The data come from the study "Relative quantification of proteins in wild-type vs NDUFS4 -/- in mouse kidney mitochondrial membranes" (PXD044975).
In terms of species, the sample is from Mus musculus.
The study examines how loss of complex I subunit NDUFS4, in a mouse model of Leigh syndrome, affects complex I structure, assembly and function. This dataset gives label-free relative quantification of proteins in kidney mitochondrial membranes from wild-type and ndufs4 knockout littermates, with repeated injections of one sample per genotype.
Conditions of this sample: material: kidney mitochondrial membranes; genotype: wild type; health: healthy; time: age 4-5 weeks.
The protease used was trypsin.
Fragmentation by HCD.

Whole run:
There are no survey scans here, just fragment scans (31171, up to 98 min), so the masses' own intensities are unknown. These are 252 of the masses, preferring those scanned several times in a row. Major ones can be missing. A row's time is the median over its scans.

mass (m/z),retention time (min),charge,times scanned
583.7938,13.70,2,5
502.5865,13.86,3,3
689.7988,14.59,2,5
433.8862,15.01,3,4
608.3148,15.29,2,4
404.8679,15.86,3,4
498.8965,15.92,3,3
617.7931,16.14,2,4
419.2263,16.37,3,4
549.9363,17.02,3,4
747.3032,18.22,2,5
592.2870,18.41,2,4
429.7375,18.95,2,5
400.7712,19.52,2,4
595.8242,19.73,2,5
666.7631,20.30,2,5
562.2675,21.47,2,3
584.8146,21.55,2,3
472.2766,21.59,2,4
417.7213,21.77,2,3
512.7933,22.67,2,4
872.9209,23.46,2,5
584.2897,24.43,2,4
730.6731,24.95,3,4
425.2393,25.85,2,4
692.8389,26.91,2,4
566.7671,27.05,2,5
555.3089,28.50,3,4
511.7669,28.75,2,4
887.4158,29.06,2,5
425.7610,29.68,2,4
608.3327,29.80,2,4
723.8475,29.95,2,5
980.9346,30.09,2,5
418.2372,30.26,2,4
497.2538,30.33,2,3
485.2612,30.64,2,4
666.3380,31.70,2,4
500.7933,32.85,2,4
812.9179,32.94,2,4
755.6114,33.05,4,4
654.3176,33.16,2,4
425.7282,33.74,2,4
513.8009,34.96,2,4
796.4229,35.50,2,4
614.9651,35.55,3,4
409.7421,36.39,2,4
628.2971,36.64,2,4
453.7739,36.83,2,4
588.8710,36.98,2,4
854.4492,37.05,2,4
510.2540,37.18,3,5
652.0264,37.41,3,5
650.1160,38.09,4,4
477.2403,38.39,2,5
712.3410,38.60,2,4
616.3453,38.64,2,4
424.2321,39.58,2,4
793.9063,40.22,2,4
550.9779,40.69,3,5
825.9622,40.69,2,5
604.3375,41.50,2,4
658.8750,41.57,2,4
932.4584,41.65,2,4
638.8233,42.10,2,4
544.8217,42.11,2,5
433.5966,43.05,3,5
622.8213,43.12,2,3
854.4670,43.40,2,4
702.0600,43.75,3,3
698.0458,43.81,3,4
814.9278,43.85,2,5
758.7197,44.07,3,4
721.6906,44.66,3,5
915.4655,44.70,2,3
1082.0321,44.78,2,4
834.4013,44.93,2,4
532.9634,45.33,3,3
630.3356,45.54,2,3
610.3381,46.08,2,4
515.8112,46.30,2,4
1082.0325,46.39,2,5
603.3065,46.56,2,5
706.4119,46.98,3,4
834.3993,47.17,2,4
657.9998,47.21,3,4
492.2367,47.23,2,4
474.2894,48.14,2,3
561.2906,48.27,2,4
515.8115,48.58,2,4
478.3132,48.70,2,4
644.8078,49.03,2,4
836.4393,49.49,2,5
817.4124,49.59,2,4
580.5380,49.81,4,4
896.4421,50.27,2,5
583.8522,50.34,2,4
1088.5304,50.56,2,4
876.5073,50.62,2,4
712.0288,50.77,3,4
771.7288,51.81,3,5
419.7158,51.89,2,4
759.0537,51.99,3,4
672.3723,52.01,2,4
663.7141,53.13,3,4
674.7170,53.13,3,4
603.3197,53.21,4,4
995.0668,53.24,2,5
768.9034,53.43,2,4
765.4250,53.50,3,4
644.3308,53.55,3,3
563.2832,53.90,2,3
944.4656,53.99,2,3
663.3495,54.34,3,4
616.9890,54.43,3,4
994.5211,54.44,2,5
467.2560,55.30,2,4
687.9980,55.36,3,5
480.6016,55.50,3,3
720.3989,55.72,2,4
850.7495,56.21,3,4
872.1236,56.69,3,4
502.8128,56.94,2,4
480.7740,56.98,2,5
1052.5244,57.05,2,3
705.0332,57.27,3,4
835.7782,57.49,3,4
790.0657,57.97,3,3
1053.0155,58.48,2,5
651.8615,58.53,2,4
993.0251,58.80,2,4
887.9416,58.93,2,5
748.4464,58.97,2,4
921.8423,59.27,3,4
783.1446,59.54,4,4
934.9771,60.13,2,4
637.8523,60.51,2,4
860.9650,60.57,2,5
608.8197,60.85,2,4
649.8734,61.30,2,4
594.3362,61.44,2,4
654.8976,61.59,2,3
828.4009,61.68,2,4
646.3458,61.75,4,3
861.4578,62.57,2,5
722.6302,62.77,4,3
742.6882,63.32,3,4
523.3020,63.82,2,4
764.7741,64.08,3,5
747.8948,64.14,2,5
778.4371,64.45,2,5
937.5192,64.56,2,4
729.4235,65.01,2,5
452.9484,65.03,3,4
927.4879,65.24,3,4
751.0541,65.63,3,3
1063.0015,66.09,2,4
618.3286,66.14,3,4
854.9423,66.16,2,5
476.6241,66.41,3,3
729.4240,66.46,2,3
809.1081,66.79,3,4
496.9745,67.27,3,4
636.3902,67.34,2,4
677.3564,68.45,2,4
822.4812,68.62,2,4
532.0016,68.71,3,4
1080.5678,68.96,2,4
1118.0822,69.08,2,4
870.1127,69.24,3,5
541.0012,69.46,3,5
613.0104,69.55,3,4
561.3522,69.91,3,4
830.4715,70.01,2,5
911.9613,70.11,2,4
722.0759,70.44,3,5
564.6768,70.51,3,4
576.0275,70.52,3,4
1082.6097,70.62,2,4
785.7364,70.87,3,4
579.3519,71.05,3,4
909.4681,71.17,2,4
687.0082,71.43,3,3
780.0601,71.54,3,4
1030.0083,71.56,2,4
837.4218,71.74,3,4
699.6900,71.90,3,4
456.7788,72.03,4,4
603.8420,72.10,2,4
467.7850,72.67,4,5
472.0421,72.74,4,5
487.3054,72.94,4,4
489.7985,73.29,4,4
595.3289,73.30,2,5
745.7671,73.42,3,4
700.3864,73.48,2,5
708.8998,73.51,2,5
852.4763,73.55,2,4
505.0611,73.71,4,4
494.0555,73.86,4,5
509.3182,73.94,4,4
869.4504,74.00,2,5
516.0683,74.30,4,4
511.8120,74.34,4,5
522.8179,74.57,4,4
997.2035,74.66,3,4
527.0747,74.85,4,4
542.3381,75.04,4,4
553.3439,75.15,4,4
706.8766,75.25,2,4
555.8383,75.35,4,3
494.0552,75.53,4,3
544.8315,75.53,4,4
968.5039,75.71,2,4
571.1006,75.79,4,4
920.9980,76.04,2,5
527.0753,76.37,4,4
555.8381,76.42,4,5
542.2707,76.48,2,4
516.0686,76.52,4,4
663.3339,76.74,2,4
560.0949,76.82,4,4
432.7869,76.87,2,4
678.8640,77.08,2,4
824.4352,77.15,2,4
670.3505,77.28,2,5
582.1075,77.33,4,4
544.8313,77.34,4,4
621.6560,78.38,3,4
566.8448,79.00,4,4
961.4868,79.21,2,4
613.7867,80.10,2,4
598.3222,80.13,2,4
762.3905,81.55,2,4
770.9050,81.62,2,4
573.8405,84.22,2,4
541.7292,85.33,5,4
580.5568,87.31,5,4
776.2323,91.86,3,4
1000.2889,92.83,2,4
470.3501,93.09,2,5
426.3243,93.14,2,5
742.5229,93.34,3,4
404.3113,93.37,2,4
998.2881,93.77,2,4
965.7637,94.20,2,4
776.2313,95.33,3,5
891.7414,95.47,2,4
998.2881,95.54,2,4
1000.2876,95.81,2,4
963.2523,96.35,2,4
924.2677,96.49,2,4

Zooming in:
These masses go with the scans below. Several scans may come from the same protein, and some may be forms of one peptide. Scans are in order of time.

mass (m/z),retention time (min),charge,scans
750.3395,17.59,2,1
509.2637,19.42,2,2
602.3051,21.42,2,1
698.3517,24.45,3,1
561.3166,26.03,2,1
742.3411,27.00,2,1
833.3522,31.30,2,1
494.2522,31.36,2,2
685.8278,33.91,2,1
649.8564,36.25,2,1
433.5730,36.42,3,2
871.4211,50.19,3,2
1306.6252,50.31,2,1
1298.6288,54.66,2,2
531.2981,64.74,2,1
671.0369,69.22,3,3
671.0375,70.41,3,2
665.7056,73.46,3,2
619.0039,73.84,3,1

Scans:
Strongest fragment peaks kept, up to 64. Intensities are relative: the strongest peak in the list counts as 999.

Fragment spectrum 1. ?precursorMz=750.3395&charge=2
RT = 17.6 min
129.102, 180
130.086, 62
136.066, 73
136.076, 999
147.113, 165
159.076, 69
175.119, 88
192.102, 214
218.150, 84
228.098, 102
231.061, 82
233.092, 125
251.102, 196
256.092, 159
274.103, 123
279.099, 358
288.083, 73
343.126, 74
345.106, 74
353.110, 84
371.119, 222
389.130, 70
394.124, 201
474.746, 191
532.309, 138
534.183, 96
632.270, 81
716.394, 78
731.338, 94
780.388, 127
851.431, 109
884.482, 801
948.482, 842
Suggested sequence: YDDGTPATM(ox)SQVAK (confident)
Protein: Cytochrome c1, heme protein, mitochondrial (Cyc1, Q9D0M3)
Peak labels:
147.113 → y(1)
218.150 → y(2)
532.309 → y(5)
780.388 → y(7)
851.431 → y(8)
948.482 → y(9)
474.746 → y(9)²⁺
279.099 → b(2)
394.124 → b(3)
129.102 → y(1)-H2O
130.086 → y(1)-NH3
716.394 → y(7)-CH4SO
884.482 → y(9)-CH4SO
534.183 → b(5)-H2O
251.102 → a(2)
159.076 → int GT
231.061 → int DD
256.092 → int DGT-H2O
274.103 → int DGT
288.083 → int DDG
389.130 → int DDGT
632.270 → int PATM(ox)SQ
136.076 → imm. Y

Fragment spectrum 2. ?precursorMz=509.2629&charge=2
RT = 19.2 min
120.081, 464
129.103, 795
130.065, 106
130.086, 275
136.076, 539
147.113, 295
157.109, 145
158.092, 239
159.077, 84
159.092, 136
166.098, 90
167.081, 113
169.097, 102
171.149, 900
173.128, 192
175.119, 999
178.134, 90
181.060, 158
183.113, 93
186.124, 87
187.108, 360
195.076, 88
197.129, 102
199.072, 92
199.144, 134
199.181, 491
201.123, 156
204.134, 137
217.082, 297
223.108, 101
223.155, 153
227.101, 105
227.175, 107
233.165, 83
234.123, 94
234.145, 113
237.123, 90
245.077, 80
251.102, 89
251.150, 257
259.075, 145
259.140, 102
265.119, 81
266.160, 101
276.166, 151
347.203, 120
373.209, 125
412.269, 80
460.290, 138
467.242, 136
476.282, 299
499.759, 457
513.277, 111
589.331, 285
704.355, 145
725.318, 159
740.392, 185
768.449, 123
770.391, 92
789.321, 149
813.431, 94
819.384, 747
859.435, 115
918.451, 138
Suggested sequence: VVDDELATR (confident)
Protein: Pyruvate dehydrogenase protein X component, mitochondrial (Pdhx, Q8BKZ9)
Peak labels:
175.119 → y(1)
276.166 → y(2)
347.203 → y(3)
460.290 → y(4)
589.331 → y(5)
704.355 → y(6)
819.384 → y(7)
918.451 → y(8)
199.144 → b(2)
157.109 → y(1)-H2O
158.092 → y(1)-NH3
259.140 → y(2)-NH3
171.149 → a(2)

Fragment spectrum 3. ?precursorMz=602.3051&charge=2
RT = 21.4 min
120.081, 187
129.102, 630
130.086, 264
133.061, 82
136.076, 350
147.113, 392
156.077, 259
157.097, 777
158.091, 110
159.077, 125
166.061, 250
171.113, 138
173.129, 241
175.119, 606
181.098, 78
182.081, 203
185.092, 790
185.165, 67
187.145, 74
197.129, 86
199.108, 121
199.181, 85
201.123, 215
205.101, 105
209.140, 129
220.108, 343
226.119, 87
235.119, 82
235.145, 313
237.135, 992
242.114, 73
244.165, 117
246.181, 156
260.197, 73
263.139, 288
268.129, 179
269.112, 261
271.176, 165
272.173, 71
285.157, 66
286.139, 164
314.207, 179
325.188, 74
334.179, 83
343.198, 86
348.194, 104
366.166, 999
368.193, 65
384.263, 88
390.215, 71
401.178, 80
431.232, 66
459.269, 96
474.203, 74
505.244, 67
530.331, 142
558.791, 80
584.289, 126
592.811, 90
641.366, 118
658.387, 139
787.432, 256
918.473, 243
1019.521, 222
Suggested sequence: SPTMEQGNIVK (confident)
Protein: Pyruvate dehydrogenase protein X component, mitochondrial (Pdhx, Q8BKZ9)
Peak labels:
147.113 → y(1)
246.181 → y(2)
530.331 → y(5)
658.387 → y(6)
787.432 → y(7)
918.473 → y(8)
1019.521 → y(9)
558.791 → y(10)²⁺
185.092 → b(2)
286.139 → b(3)
129.102 → y(1)-H2O
130.086 → y(1)-NH3
641.366 → y(6)-NH3
268.129 → b(3)-H2O
157.097 → a(2)
285.157 → int GNI

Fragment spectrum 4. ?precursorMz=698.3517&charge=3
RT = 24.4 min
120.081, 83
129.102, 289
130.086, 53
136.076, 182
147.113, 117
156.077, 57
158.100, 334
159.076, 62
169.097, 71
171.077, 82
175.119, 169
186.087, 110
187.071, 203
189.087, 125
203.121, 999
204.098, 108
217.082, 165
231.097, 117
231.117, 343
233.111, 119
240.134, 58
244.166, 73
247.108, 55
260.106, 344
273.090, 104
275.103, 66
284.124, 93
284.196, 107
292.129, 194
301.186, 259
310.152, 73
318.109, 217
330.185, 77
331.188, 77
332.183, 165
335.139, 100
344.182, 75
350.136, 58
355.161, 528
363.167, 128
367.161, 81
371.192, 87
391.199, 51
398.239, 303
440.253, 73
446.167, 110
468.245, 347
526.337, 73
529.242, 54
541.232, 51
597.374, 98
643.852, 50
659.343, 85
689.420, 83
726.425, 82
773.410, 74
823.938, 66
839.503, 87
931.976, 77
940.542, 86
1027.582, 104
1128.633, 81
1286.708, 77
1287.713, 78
Suggested sequence: MVSETSTAGTTSTLEAKPGPK (confident)
Protein: Pleckstrin homology domain-containing family A member 7 (Plekha7, Q3UIL6)
Peak labels:
147.113 → y(1)
244.166 → y(2)
301.186 → y(3)
398.239 → y(4)
526.337 → y(5)
597.374 → y(6)
726.425 → y(7)
839.503 → y(8)
940.542 → y(9)
1027.582 → y(10)
1128.633 → y(11)
1286.708 → y(13)
643.852 → y(13)²⁺
773.410 → y(16)²⁺
823.938 → y(17)²⁺
931.976 → y(19)²⁺
231.117 → b(2)
129.102 → y(1)-H2O
130.086 → y(1)-NH3
203.121 → a(2)
344.182 → int TLE
1287.713 → y(13) M+1

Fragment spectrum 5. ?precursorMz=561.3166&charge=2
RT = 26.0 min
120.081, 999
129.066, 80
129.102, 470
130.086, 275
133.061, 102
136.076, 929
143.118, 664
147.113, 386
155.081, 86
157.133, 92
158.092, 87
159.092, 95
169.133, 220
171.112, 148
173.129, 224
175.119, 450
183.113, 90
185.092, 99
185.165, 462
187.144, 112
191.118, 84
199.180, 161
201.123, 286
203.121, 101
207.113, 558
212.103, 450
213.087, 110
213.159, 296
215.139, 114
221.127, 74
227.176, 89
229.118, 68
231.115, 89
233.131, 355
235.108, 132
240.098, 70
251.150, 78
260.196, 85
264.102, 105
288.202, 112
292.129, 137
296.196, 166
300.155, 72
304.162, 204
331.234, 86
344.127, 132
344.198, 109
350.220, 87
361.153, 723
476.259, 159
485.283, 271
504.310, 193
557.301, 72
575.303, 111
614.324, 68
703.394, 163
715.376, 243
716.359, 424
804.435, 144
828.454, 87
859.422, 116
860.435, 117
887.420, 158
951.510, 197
Suggested sequence: GIFTKEDALK (confident)
Protein: Pyruvate dehydrogenase protein X component, mitochondrial (Pdhx, Q8BKZ9)
Peak labels:
147.113 → y(1)
260.196 → y(2)
331.234 → y(3)
575.303 → y(5)
703.394 → y(6)
804.435 → y(7)
951.510 → y(8)
476.259 → y(8)²⁺
171.112 → b(2)
129.102 → y(1)-H2O
130.086 → y(1)-NH3
557.301 → y(5)-H2O
143.118 → a(2)
300.155 → int DAL
120.081 → imm. F

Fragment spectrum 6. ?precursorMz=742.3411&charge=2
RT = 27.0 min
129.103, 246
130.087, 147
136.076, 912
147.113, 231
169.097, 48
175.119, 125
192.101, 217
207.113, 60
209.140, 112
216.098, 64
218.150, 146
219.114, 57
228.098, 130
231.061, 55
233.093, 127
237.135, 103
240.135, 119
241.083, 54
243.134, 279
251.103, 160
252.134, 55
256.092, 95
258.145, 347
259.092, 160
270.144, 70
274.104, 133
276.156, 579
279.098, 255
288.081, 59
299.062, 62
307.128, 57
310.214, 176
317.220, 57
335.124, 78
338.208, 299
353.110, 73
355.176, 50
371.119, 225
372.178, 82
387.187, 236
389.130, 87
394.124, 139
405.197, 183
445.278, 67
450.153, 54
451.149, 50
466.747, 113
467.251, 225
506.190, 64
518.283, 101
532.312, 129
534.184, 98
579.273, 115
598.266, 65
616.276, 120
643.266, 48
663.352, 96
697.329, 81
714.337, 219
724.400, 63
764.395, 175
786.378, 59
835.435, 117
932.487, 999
Compared with scan 1, the neutral mass is about 16.00 Da lighter. Recurring here: that scan's b(2), b(3), y(1), y(2) and y(5). Moved by the same mass, divided by the ion's charge: scan 1's y(7) to 764.395, y(8) to 835.435, y(9) to 932.487, y(9)²⁺ to 466.747.
Suggested sequence: YDDGTPATMSQVAK (confident)
Protein: Cytochrome c1, heme protein, mitochondrial (Cyc1, Q9D0M3)
Peak labels:
147.113 → y(1)
218.150 → y(2)
317.220 → y(3)
445.278 → y(4)
532.312 → y(5)
663.352 → y(6)
764.395 → y(7)
835.435 → y(8)
932.487 → y(9)
466.747 → y(9)²⁺
279.098 → b(2)
394.124 → b(3)
451.149 → b(4)
129.103 → y(1)-H2O
130.087 → y(1)-NH3
534.184 → b(5)-H2O
251.103 → a(2)
252.134 → int TPA-H2O
256.092 → int DGT-H2O
270.144 → int TPA
274.104 → int DGT
288.081 → int DDG
389.130 → int DDGT
616.276 → int PATMSQ
136.076 → imm. Y

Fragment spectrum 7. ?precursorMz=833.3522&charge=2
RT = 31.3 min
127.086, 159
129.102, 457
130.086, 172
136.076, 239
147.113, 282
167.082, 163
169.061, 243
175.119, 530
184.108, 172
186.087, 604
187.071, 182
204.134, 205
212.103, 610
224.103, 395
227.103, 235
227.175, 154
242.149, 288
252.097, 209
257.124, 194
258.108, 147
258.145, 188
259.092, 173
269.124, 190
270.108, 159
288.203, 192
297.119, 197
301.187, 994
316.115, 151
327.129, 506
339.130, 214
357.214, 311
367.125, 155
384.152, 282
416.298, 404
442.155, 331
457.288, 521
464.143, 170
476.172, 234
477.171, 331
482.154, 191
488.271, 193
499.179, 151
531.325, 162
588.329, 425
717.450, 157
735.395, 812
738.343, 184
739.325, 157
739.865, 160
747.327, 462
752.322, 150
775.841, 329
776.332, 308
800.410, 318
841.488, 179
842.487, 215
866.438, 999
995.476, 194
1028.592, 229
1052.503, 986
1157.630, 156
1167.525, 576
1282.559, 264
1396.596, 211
Suggested sequence: DGPNDDGEMFMRPGK (confident)
Protein: Cytochrome c1, heme protein, mitochondrial (Cyc1, Q9D0M3)
Peak labels:
147.113 → y(1)
204.134 → y(2)
301.187 → y(3)
457.288 → y(4)
588.329 → y(5)
735.395 → y(6)
866.438 → y(7)
995.476 → y(8)
1052.503 → y(9)
1167.525 → y(10)
1282.559 → y(11)
1396.596 → y(12)
747.327 → y(13)²⁺
775.841 → y(14)²⁺
270.108 → b(3)
384.152 → b(4)
499.179 → b(5)
129.102 → y(1)-H2O
130.086 → y(1)-NH3
252.097 → b(3)-H2O
367.125 → b(4)-NH3
482.154 → b(5)-NH3
169.061 → int GE-H2O
184.108 → int PN-CO
187.071 → int GE
212.103 → int PN
269.124 → int GPN
327.129 → int PND
442.155 → int PNDD

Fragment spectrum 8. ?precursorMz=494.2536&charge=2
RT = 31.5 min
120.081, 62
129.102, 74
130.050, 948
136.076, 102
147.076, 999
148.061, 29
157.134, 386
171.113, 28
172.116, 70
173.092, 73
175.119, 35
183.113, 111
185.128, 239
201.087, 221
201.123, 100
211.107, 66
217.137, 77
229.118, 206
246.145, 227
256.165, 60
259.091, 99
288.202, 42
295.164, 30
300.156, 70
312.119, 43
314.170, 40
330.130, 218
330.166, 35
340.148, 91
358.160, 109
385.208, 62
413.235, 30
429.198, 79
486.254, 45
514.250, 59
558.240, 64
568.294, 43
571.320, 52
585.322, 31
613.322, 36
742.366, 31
Suggested sequence: ALAEEVEVQ (confident)
Protein: Cytochrome c1, heme protein, mitochondrial (Cyc1, Q9D0M3)
Peak labels:
147.076 → y(1)
246.145 → y(2)
185.128 → b(2)
256.165 → b(3)
385.208 → b(4)
514.250 → b(5)
613.322 → b(6)
742.366 → b(7)
130.050 → y(1)-NH3
229.118 → y(2)-NH3
358.160 → y(3)-NH3
157.134 → a(2)
486.254 → a(5)
585.322 → a(6)
173.092 → int AE-CO
201.087 → int AE
259.091 → int EE
312.119 → int AEE-H2O
314.170 → int LAE
330.130 → int AEE
429.198 → int AEEV

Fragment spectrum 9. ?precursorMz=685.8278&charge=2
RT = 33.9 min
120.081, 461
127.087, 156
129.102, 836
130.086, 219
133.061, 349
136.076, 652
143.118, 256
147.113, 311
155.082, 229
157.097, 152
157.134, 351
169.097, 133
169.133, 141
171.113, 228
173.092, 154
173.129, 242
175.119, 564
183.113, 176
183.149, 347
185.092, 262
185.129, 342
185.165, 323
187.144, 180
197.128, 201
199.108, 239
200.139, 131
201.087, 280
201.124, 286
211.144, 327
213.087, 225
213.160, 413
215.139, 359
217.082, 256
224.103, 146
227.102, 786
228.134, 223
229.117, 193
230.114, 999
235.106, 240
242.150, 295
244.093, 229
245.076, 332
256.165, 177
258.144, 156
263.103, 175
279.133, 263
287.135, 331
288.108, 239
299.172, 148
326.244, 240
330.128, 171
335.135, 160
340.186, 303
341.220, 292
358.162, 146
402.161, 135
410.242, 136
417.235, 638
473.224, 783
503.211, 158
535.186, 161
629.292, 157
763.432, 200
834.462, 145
Against scan 8, this peptide measures about 383.15 Da heavier. Shared peaks include that scan's b(2) and b(3). Moved by the same mass: that scan's y(2) to 629.292 (y(6) here).
Suggested sequence: ALAEEVEVQDGPN (confident)
Protein: Cytochrome c1, heme protein, mitochondrial (Cyc1, Q9D0M3)
Peak labels:
133.061 → y(1)
230.114 → y(2)
287.135 → y(3)
402.161 → y(4)
629.292 → y(6)
185.129 → b(2)
256.165 → b(3)
213.087 → y(2)-NH3
157.134 → a(2)

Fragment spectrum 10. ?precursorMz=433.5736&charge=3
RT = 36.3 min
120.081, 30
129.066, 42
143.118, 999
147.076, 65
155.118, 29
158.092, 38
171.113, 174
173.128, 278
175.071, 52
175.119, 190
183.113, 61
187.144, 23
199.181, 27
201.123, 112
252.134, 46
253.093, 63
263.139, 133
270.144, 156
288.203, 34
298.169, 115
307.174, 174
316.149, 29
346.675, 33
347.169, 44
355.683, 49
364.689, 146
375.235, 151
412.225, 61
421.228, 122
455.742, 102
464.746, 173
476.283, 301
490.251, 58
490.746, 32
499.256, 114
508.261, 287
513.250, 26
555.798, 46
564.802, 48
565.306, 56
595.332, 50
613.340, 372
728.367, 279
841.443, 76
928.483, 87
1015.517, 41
Suggested sequence: GLLSSLDHTSIR (confident)
Protein: Cytochrome c1, heme protein, mitochondrial (Cyc1, Q9D0M3)
Peak labels:
175.119 → y(1)
288.203 → y(2)
375.235 → y(3)
476.283 → y(4)
613.340 → y(5)
307.174 → y(5)²⁺
728.367 → y(6)
364.689 → y(6)²⁺
421.228 → y(7)²⁺
928.483 → y(8)
464.746 → y(8)²⁺
1015.517 → y(9)
508.261 → y(9)²⁺
564.802 → y(10)²⁺
171.113 → b(2)
158.092 → y(1)-NH3
595.332 → y(5)-H2O
298.169 → y(5)-H2O²⁺
355.683 → y(6)-H2O²⁺
455.742 → y(8)-H2O²⁺
499.256 → y(9)-H2O²⁺
555.798 → y(10)-H2O²⁺
143.118 → a(2)
147.076 → int SS-CO
173.128 → int LS-CO
175.071 → int SS
183.113 → int LS-H2O
201.123 → int LS
253.093 → int DH
316.149 → int SLD
565.306 → y(10)²⁺ M+1

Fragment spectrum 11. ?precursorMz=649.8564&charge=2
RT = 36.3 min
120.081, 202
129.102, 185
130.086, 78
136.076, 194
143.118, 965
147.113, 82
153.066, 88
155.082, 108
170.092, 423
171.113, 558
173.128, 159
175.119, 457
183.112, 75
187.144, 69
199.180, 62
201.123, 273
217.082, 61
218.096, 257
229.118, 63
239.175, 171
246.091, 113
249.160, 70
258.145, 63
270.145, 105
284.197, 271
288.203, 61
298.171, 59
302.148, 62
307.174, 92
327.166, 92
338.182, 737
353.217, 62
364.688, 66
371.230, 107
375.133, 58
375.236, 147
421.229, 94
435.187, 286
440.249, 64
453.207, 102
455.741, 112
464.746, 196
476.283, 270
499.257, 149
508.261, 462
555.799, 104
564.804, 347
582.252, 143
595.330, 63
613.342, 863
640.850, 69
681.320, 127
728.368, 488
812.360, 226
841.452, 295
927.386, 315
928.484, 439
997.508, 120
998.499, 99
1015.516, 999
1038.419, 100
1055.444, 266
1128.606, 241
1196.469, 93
The same neutral mass as scan 10, at another charge and at about the same time. The peaks in common include scan 10's y(6), y(6)²⁺, y(7)²⁺, y(8), y(8)²⁺, y(9), y(9)²⁺ and y(10)²⁺.
Suggested sequence: GLLSSLDHTSIR (confident)
Protein: Cytochrome c1, heme protein, mitochondrial (Cyc1, Q9D0M3)
Peak labels:
175.119 → y(1)
288.203 → y(2)
375.236 → y(3)
476.283 → y(4)
613.342 → y(5)
728.368 → y(6)
364.688 → y(6)²⁺
841.452 → y(7)
421.229 → y(7)²⁺
928.484 → y(8)
464.746 → y(8)²⁺
1015.516 → y(9)
508.261 → y(9)²⁺
1128.606 → y(10)
564.804 → y(10)²⁺
171.113 → b(2)
284.197 → b(3)
371.230 → b(4)
595.330 → y(5)-H2O
455.741 → y(8)-H2O²⁺
997.508 → y(9)-H2O
998.499 → y(9)-NH3
499.257 → y(9)-H2O²⁺
555.799 → y(10)-H2O²⁺
353.217 → b(4)-H2O
440.249 → b(5)-H2O
143.118 → a(2)
640.850 → p-H2O²⁺
173.128 → int LS-CO
183.112 → int LS-H2O
201.123 → int LS
229.118 → int LD
Another precursor seems to contribute: NMQDMVEDYR [z=2] - b(2) 246.091, y(2) 338.182, y(3) 453.207, y(4) 582.252, y(5) 681.320, y(6) 812.360, y(7) 927.386, y(8) 1055.444

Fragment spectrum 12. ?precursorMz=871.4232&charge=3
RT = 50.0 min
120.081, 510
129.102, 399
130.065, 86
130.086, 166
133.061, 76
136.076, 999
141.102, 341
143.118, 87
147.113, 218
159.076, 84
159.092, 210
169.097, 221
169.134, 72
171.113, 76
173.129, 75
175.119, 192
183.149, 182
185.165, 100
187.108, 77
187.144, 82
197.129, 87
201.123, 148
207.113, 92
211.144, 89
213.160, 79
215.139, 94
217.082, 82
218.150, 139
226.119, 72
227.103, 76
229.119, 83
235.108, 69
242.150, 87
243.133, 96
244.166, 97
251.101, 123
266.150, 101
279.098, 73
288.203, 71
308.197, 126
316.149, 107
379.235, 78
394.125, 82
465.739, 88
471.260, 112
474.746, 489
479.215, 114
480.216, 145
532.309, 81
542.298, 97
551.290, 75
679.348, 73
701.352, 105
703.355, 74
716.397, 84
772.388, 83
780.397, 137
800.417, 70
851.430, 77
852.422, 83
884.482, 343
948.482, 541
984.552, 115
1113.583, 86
Against scan 1, the neutral mass is about 1112.58 Da heavier. Shared peaks include scan 1's y(1), y(2), y(5), y(7), y(8), y(9) and y(9)²⁺.
Suggested sequence: APPIYTEVLEYDDGTPATM(ox)SQVAK (confident)
Protein: Cytochrome c1, heme protein, mitochondrial (Cyc1, Q9D0M3)
Peak labels:
147.113 → y(1)
218.150 → y(2)
532.309 → y(5)
679.348 → y(6)
780.397 → y(7)
851.430 → y(8)
948.482 → y(9)
474.746 → y(9)²⁺
169.097 → b(2)
266.150 → b(3)
379.235 → b(4)
542.298 → b(5)
772.388 → b(7)
1113.583 → b(10)
129.102 → y(1)-H2O
130.086 → y(1)-NH3
201.123 → y(2)-NH3
716.397 → y(7)-CH4SO
884.482 → y(9)-CH4SO
465.739 → y(9)-H2O²⁺
141.102 → a(2)
143.118 → int VA-CO
159.076 → int GT
171.113 → int VA
183.149 → int PI-CO
185.165 → int VL-CO
211.144 → int PI
213.160 → int VL
215.139 → int LE-CO
229.119 → int EV
243.133 → int LE
251.101 → int YD-CO
279.098 → int YD
308.197 → int PPI
394.125 → int YDD
471.260 → int PPIY
701.352 → int PPIYTE
136.076 → imm. Y

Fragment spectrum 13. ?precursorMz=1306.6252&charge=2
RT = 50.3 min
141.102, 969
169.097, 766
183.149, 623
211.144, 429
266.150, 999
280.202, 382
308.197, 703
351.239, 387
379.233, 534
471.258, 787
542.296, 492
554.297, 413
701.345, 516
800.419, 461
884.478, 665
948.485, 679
Same neutral mass as scan 12, at another charge and at about the same time. Shared peaks include scan 12's b(2), b(3), b(4), b(5) and y(9).
Suggested sequence: APPIYTEVLEYDDGTPATM(ox)SQVAK (possible)
Protein: Cytochrome c1, heme protein, mitochondrial (Cyc1, Q9D0M3), if the peptide is right
Peak labels:
948.485 → y(9)
169.097 → b(2)
266.150 → b(3)
379.233 → b(4)
542.296 → b(5)
884.478 → y(9)-CH4SO
141.102 → a(2)
351.239 → a(4)
183.149 → int PI-CO
211.144 → int PI
308.197 → int PPI
471.258 → int PPIY

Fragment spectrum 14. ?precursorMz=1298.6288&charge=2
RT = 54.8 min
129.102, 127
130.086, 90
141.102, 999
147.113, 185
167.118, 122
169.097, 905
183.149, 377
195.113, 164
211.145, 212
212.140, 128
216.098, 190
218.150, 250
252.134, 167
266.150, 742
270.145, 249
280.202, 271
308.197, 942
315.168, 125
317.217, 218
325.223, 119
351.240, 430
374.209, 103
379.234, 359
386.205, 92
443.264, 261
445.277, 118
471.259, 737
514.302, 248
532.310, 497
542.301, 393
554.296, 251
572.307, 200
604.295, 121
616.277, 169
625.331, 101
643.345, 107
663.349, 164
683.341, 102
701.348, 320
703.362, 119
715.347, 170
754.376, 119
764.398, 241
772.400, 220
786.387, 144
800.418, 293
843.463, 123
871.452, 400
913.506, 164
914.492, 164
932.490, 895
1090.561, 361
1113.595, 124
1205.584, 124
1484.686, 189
Against scan 12, this peptide measures about 16.00 Da lighter. The peaks in common include scan 12's b(2), b(3), b(4), b(5), y(1), y(2) and y(5). Moved by the same mass: that scan's y(6) to 663.349, y(7) to 764.398, y(9) to 932.490.
Suggested sequence: APPIYTEVLEYDDGTPATMSQVAK (confident)
Protein: Cytochrome c1, heme protein, mitochondrial (Cyc1, Q9D0M3)
Peak labels:
147.113 → y(1)
218.150 → y(2)
317.217 → y(3)
445.277 → y(4)
532.310 → y(5)
663.349 → y(6)
764.398 → y(7)
932.490 → y(9)
1090.561 → y(11)
1205.584 → y(12)
169.097 → b(2)
266.150 → b(3)
379.234 → b(4)
542.301 → b(5)
643.345 → b(6)
871.452 → b(8)
129.102 → y(1)-H2O
130.086 → y(1)-NH3
514.302 → y(5)-H2O
625.331 → b(6)-H2O
754.376 → b(7)-H2O
141.102 → a(2)
351.240 → a(4)
843.463 → a(8)
167.118 → int PP-CO
183.149 → int PI-CO
195.113 → int PP
211.145 → int PI
216.098 → int SQ
252.134 → int TPA-H2O
270.145 → int TPA
308.197 → int PPI
315.168 → int SQV
374.209 → int PIY
386.205 → int SQVA
471.259 → int PPIY
572.307 → int PPIYT
604.295 → int PIYTE
616.277 → int PATMSQ
701.348 → int PPIYTE
703.362 → int PIYTEV

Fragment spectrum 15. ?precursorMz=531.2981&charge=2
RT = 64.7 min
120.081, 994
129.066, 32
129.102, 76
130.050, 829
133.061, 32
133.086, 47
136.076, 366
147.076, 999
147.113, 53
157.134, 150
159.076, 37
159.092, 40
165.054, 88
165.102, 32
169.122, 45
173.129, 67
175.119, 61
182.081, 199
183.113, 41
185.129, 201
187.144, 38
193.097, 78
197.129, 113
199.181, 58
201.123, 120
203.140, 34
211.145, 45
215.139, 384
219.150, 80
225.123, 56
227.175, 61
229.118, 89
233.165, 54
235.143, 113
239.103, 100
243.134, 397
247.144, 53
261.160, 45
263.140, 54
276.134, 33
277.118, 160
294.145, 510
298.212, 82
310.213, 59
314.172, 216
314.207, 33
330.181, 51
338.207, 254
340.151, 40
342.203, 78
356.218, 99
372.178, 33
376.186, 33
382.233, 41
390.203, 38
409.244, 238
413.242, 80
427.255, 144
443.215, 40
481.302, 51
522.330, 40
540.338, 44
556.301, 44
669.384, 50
Suggested sequence: ELLALEVFQ (confident)
Protein: Maleylacetoacetate isomerase (Gstz1, Q9WVL0)
Peak labels:
147.076 → y(1)
294.145 → y(2)
243.134 → b(2)
356.218 → b(3)
427.255 → b(4)
540.338 → b(5)
669.384 → b(6)
129.066 → y(1)-H2O
130.050 → y(1)-NH3
276.134 → y(2)-H2O
277.118 → y(2)-NH3
376.186 → y(3)-NH3
225.123 → b(2)-H2O
338.207 → b(3)-H2O
409.244 → b(4)-H2O
522.330 → b(5)-H2O
215.139 → a(2)
157.134 → int LA-CO
185.129 → int LA
199.181 → int LL-CO
201.123 → int EV-CO
219.150 → int VF-CO
227.175 → int LL
229.118 → int EV
247.144 → int VF
298.212 → int LLA
314.172 → int ALE
342.203 → int LEV
413.242 → int ALEV
120.081 → imm. F

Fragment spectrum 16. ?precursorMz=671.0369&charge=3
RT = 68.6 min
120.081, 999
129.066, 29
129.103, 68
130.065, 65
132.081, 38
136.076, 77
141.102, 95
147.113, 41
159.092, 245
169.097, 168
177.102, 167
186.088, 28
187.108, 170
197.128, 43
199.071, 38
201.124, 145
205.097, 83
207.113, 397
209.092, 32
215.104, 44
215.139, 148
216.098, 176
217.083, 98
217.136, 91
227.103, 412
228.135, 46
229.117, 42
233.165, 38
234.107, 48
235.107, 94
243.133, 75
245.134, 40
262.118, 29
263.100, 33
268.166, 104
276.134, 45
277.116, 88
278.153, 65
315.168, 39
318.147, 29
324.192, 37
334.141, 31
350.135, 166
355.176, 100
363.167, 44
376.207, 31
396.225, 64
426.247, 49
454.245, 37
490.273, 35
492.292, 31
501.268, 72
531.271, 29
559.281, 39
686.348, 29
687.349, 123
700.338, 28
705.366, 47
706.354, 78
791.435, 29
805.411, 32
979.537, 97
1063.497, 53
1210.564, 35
Suggested sequence: MLLM(ox)MGLLLPLTYAMKR (unlikely); alternatively MLLMM(ox)GLLLPLTYAMKR (unlikely)
These differ only in where the modification sits.
Protein: Cytochrome c1, heme protein, mitochondrial (Cyc1, Q9D0M3), if the peptide is right
Peak labels (best match):
979.537 → y(8)
490.273 → y(8)²⁺
245.134 → b(2)
376.207 → y(6)-H2O²⁺
217.136 → a(2)
136.076 → imm. Y

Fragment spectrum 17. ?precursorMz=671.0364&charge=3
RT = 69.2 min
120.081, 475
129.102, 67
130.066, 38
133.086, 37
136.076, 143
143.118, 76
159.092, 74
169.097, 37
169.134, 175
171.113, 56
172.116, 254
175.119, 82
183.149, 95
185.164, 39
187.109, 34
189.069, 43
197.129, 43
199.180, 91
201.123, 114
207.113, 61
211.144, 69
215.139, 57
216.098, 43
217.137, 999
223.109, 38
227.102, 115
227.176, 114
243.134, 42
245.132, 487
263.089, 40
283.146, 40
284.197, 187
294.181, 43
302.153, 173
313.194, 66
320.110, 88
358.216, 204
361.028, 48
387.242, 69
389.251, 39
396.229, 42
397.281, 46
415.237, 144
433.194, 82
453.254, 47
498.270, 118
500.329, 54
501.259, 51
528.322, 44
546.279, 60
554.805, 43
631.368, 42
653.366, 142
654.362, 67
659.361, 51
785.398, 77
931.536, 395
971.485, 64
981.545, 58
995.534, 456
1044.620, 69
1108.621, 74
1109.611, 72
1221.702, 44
Suggested sequence: MLLMMGLLLPLTYAM(ox)KR (probable)
Protein: Cytochrome c1, heme protein, mitochondrial (Cyc1, Q9D0M3)
Peak labels:
175.119 → y(1)
785.398 → y(6)
995.534 → y(8)
498.270 → y(8)²⁺
1108.621 → y(9)
1221.702 → y(10)
245.132 → b(2)
358.216 → b(3)
931.536 → y(8)-CH4SO
1044.620 → y(9)-CH4SO
217.137 → a(2)
143.118 → int GL-CO
171.113 → int GL
183.149 → int LP-CO
189.069 → int MG
197.129 → int LT-H2O
199.180 → int LL-CO
211.144 → int LP
215.139 → int LT
227.176 → int LL
263.089 → int MM
284.197 → int GLL
302.153 → int MGL
320.110 → int MMG
397.281 → int GLLL
415.237 → int MGLL
433.194 → int LMMG
136.076 → imm. Y

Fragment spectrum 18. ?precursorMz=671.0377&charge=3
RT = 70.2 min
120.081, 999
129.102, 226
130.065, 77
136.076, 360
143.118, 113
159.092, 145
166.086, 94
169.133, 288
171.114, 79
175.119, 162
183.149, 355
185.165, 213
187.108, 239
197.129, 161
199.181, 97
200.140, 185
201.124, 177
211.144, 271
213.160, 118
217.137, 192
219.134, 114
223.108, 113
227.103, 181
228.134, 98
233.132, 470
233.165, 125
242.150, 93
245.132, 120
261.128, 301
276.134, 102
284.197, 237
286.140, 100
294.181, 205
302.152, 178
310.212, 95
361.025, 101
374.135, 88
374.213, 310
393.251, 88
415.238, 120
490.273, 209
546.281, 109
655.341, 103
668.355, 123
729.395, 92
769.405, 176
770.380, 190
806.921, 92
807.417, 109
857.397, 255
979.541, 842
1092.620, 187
Suggested sequence: M(ox)LLMMGLLLPLTYAMKR (likely); alternatively MLLM(ox)MGLLLPLTYAMKR (unlikely)
These differ only in where the modification sits.
Protein: Cytochrome c1, heme protein, mitochondrial (Cyc1, Q9D0M3)
Peak labels (best match):
175.119 → y(1)
668.355 → y(5)
769.405 → y(6)
979.541 → y(8)
490.273 → y(8)²⁺
1092.620 → y(9)
261.128 → b(2)
374.213 → b(3)
197.129 → b(2)-CH4SO
310.212 → b(3)-CH4SO
233.132 → a(2)
284.197 → int GLL
302.152 → int MGL
415.238 → int MGLL
136.076 → imm. Y

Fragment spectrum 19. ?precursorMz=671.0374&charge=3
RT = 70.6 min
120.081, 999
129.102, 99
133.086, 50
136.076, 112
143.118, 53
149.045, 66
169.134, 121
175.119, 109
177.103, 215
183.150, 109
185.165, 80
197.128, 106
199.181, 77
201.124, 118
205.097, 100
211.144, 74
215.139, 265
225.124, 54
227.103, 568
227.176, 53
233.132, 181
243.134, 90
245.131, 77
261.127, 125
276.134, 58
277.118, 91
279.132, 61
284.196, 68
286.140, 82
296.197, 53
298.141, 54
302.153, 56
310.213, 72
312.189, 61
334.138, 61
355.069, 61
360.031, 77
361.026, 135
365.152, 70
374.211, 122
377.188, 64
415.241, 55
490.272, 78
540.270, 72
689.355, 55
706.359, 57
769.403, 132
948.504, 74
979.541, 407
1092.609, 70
Suggested sequence: M(ox)LLMMGLLLPLTYAMKR (probable)
Protein: Cytochrome c1, heme protein, mitochondrial (Cyc1, Q9D0M3)
Peak labels:
175.119 → y(1)
769.403 → y(6)
979.541 → y(8)
490.272 → y(8)²⁺
261.127 → b(2)
374.211 → b(3)
197.128 → b(2)-CH4SO
310.213 → b(3)-CH4SO
233.132 → a(2)
284.196 → int GLL
302.153 → int MGL
312.189 → int PLT
136.076 → imm. Y

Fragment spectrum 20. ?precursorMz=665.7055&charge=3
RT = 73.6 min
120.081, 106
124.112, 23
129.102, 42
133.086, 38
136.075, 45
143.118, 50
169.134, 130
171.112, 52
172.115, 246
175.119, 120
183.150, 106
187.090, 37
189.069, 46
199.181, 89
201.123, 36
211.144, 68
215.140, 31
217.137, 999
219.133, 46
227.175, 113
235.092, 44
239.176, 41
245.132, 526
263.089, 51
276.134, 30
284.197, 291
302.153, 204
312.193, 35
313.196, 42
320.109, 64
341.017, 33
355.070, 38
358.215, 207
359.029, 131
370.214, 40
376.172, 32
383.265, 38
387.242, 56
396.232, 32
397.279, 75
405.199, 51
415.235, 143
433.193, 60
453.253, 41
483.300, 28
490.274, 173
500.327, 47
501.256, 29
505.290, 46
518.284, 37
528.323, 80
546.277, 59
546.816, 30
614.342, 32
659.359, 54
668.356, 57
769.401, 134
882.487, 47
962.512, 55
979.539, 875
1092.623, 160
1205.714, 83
Relative to scan 17, the neutral mass is about 15.99 Da lighter. The peaks in common include scan 17's b(2), b(3) and y(1). Moved by the same mass, divided by the ion's charge: that scan's y(6) to 769.401, y(8) to 979.539, y(8)²⁺ to 490.274, y(9) to 1092.623, y(10) to 1205.714.
Suggested sequence: MLLMMGLLLPLTYAMKR (confident)
Protein: Cytochrome c1, heme protein, mitochondrial (Cyc1, Q9D0M3)
Peak labels:
175.119 → y(1)
505.290 → y(4)
668.356 → y(5)
769.401 → y(6)
882.487 → y(7)
979.539 → y(8)
490.274 → y(8)²⁺
1092.623 → y(9)
546.816 → y(9)²⁺
1205.714 → y(10)
245.132 → b(2)
358.215 → b(3)
962.512 → y(8)-NH3
217.137 → a(2)
143.118 → int GL-CO
171.112 → int GL
183.150 → int LP-CO
189.069 → int MG
199.181 → int LL-CO
211.144 → int LP
215.140 → int LT
227.175 → int LL
235.092 → int MM-CO
263.089 → int MM
284.197 → int GLL
302.153 → int MGL
312.193 → int PLT
320.109 → int MMG
376.172 → int LMM
397.279 → int GLLL
415.235 → int MGLL
433.193 → int LMMG
136.075 → imm. Y

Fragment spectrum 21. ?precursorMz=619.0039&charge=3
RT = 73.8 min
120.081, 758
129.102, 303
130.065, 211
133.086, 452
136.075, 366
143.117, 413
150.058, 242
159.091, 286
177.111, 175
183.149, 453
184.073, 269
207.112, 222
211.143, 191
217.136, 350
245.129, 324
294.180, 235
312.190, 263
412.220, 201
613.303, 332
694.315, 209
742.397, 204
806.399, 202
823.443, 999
Suggested sequence: MLLM(ox)MGLLLPLTYAMK (possible); alternatively MLLMM(ox)GLLLPLTYAMK (possible)
These differ only in where the modification sits.
Protein: Cytochrome c1, heme protein, mitochondrial (Cyc1, Q9D0M3)
Peak labels (best match):
613.303 → y(5)
823.443 → y(7)
412.220 → y(7)²⁺
245.129 → b(2)
806.399 → b(7)
129.102 → y(1)-H2O
742.397 → b(7)-CH4SO
217.136 → a(2)
294.180 → int PLT-H2O
312.190 → int PLT
136.075 → imm. Y

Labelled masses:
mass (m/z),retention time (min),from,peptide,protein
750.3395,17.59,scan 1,YDDGTPATM(ox)SQVAK,Cyc1
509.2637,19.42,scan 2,VVDDELATR,Pdhx
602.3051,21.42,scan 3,SPTMEQGNIVK,Pdhx
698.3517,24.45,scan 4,MVSETSTAGTTSTLEAKPGPK,Plekha7
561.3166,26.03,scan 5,GIFTKEDALK,Pdhx
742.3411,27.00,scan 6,YDDGTPATMSQVAK,Cyc1
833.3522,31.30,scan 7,DGPNDDGEMFMRPGK,Cyc1
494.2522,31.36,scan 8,ALAEEVEVQ,Cyc1
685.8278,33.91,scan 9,ALAEEVEVQDGPN,Cyc1
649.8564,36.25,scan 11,GLLSSLDHTSIR,Cyc1
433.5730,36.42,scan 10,GLLSSLDHTSIR,Cyc1
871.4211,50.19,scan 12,APPIYTEVLEYDDGTPATM(ox)SQVAK,Cyc1
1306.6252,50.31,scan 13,APPIYTEVLEYDDGTPATM(ox)SQVAK (uncertain),"Cyc1, if the peptide is right"
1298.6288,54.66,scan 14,APPIYTEVLEYDDGTPATMSQVAK,Cyc1
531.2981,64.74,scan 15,ELLALEVFQ,Gstz1
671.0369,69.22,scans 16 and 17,MLLMMGLLLPLTYAM(ox)KR,Cyc1
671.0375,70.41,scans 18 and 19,M(ox)LLMMGLLLPLTYAMKR,Cyc1
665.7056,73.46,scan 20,MLLMMGLLLPLTYAMKR,Cyc1
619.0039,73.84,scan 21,MLLM(ox)MGLLLPLTYAMK (site uncertain),Cyc1

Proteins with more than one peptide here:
- Scans 1, 6, 7, 8, 9, 10, 11, 12, 14, 17, 18, 19, 20 and 21: 8 peptides of Cytochrome c1, heme protein, mitochondrial (Cyc1, Q9D0M3). These scans cover residues 100-111, 147-170, 245-268 and 292-308 of its 325 residues. Scans 13 and 16 may belong here too.
- Scans 2, 3 and 5: 3 peptides of Pyruvate dehydrogenase protein X component, mitochondrial (Pdhx, Q8BKZ9). These scans cover residues 65-75, 209-218 and 477-485 of its 501 residues.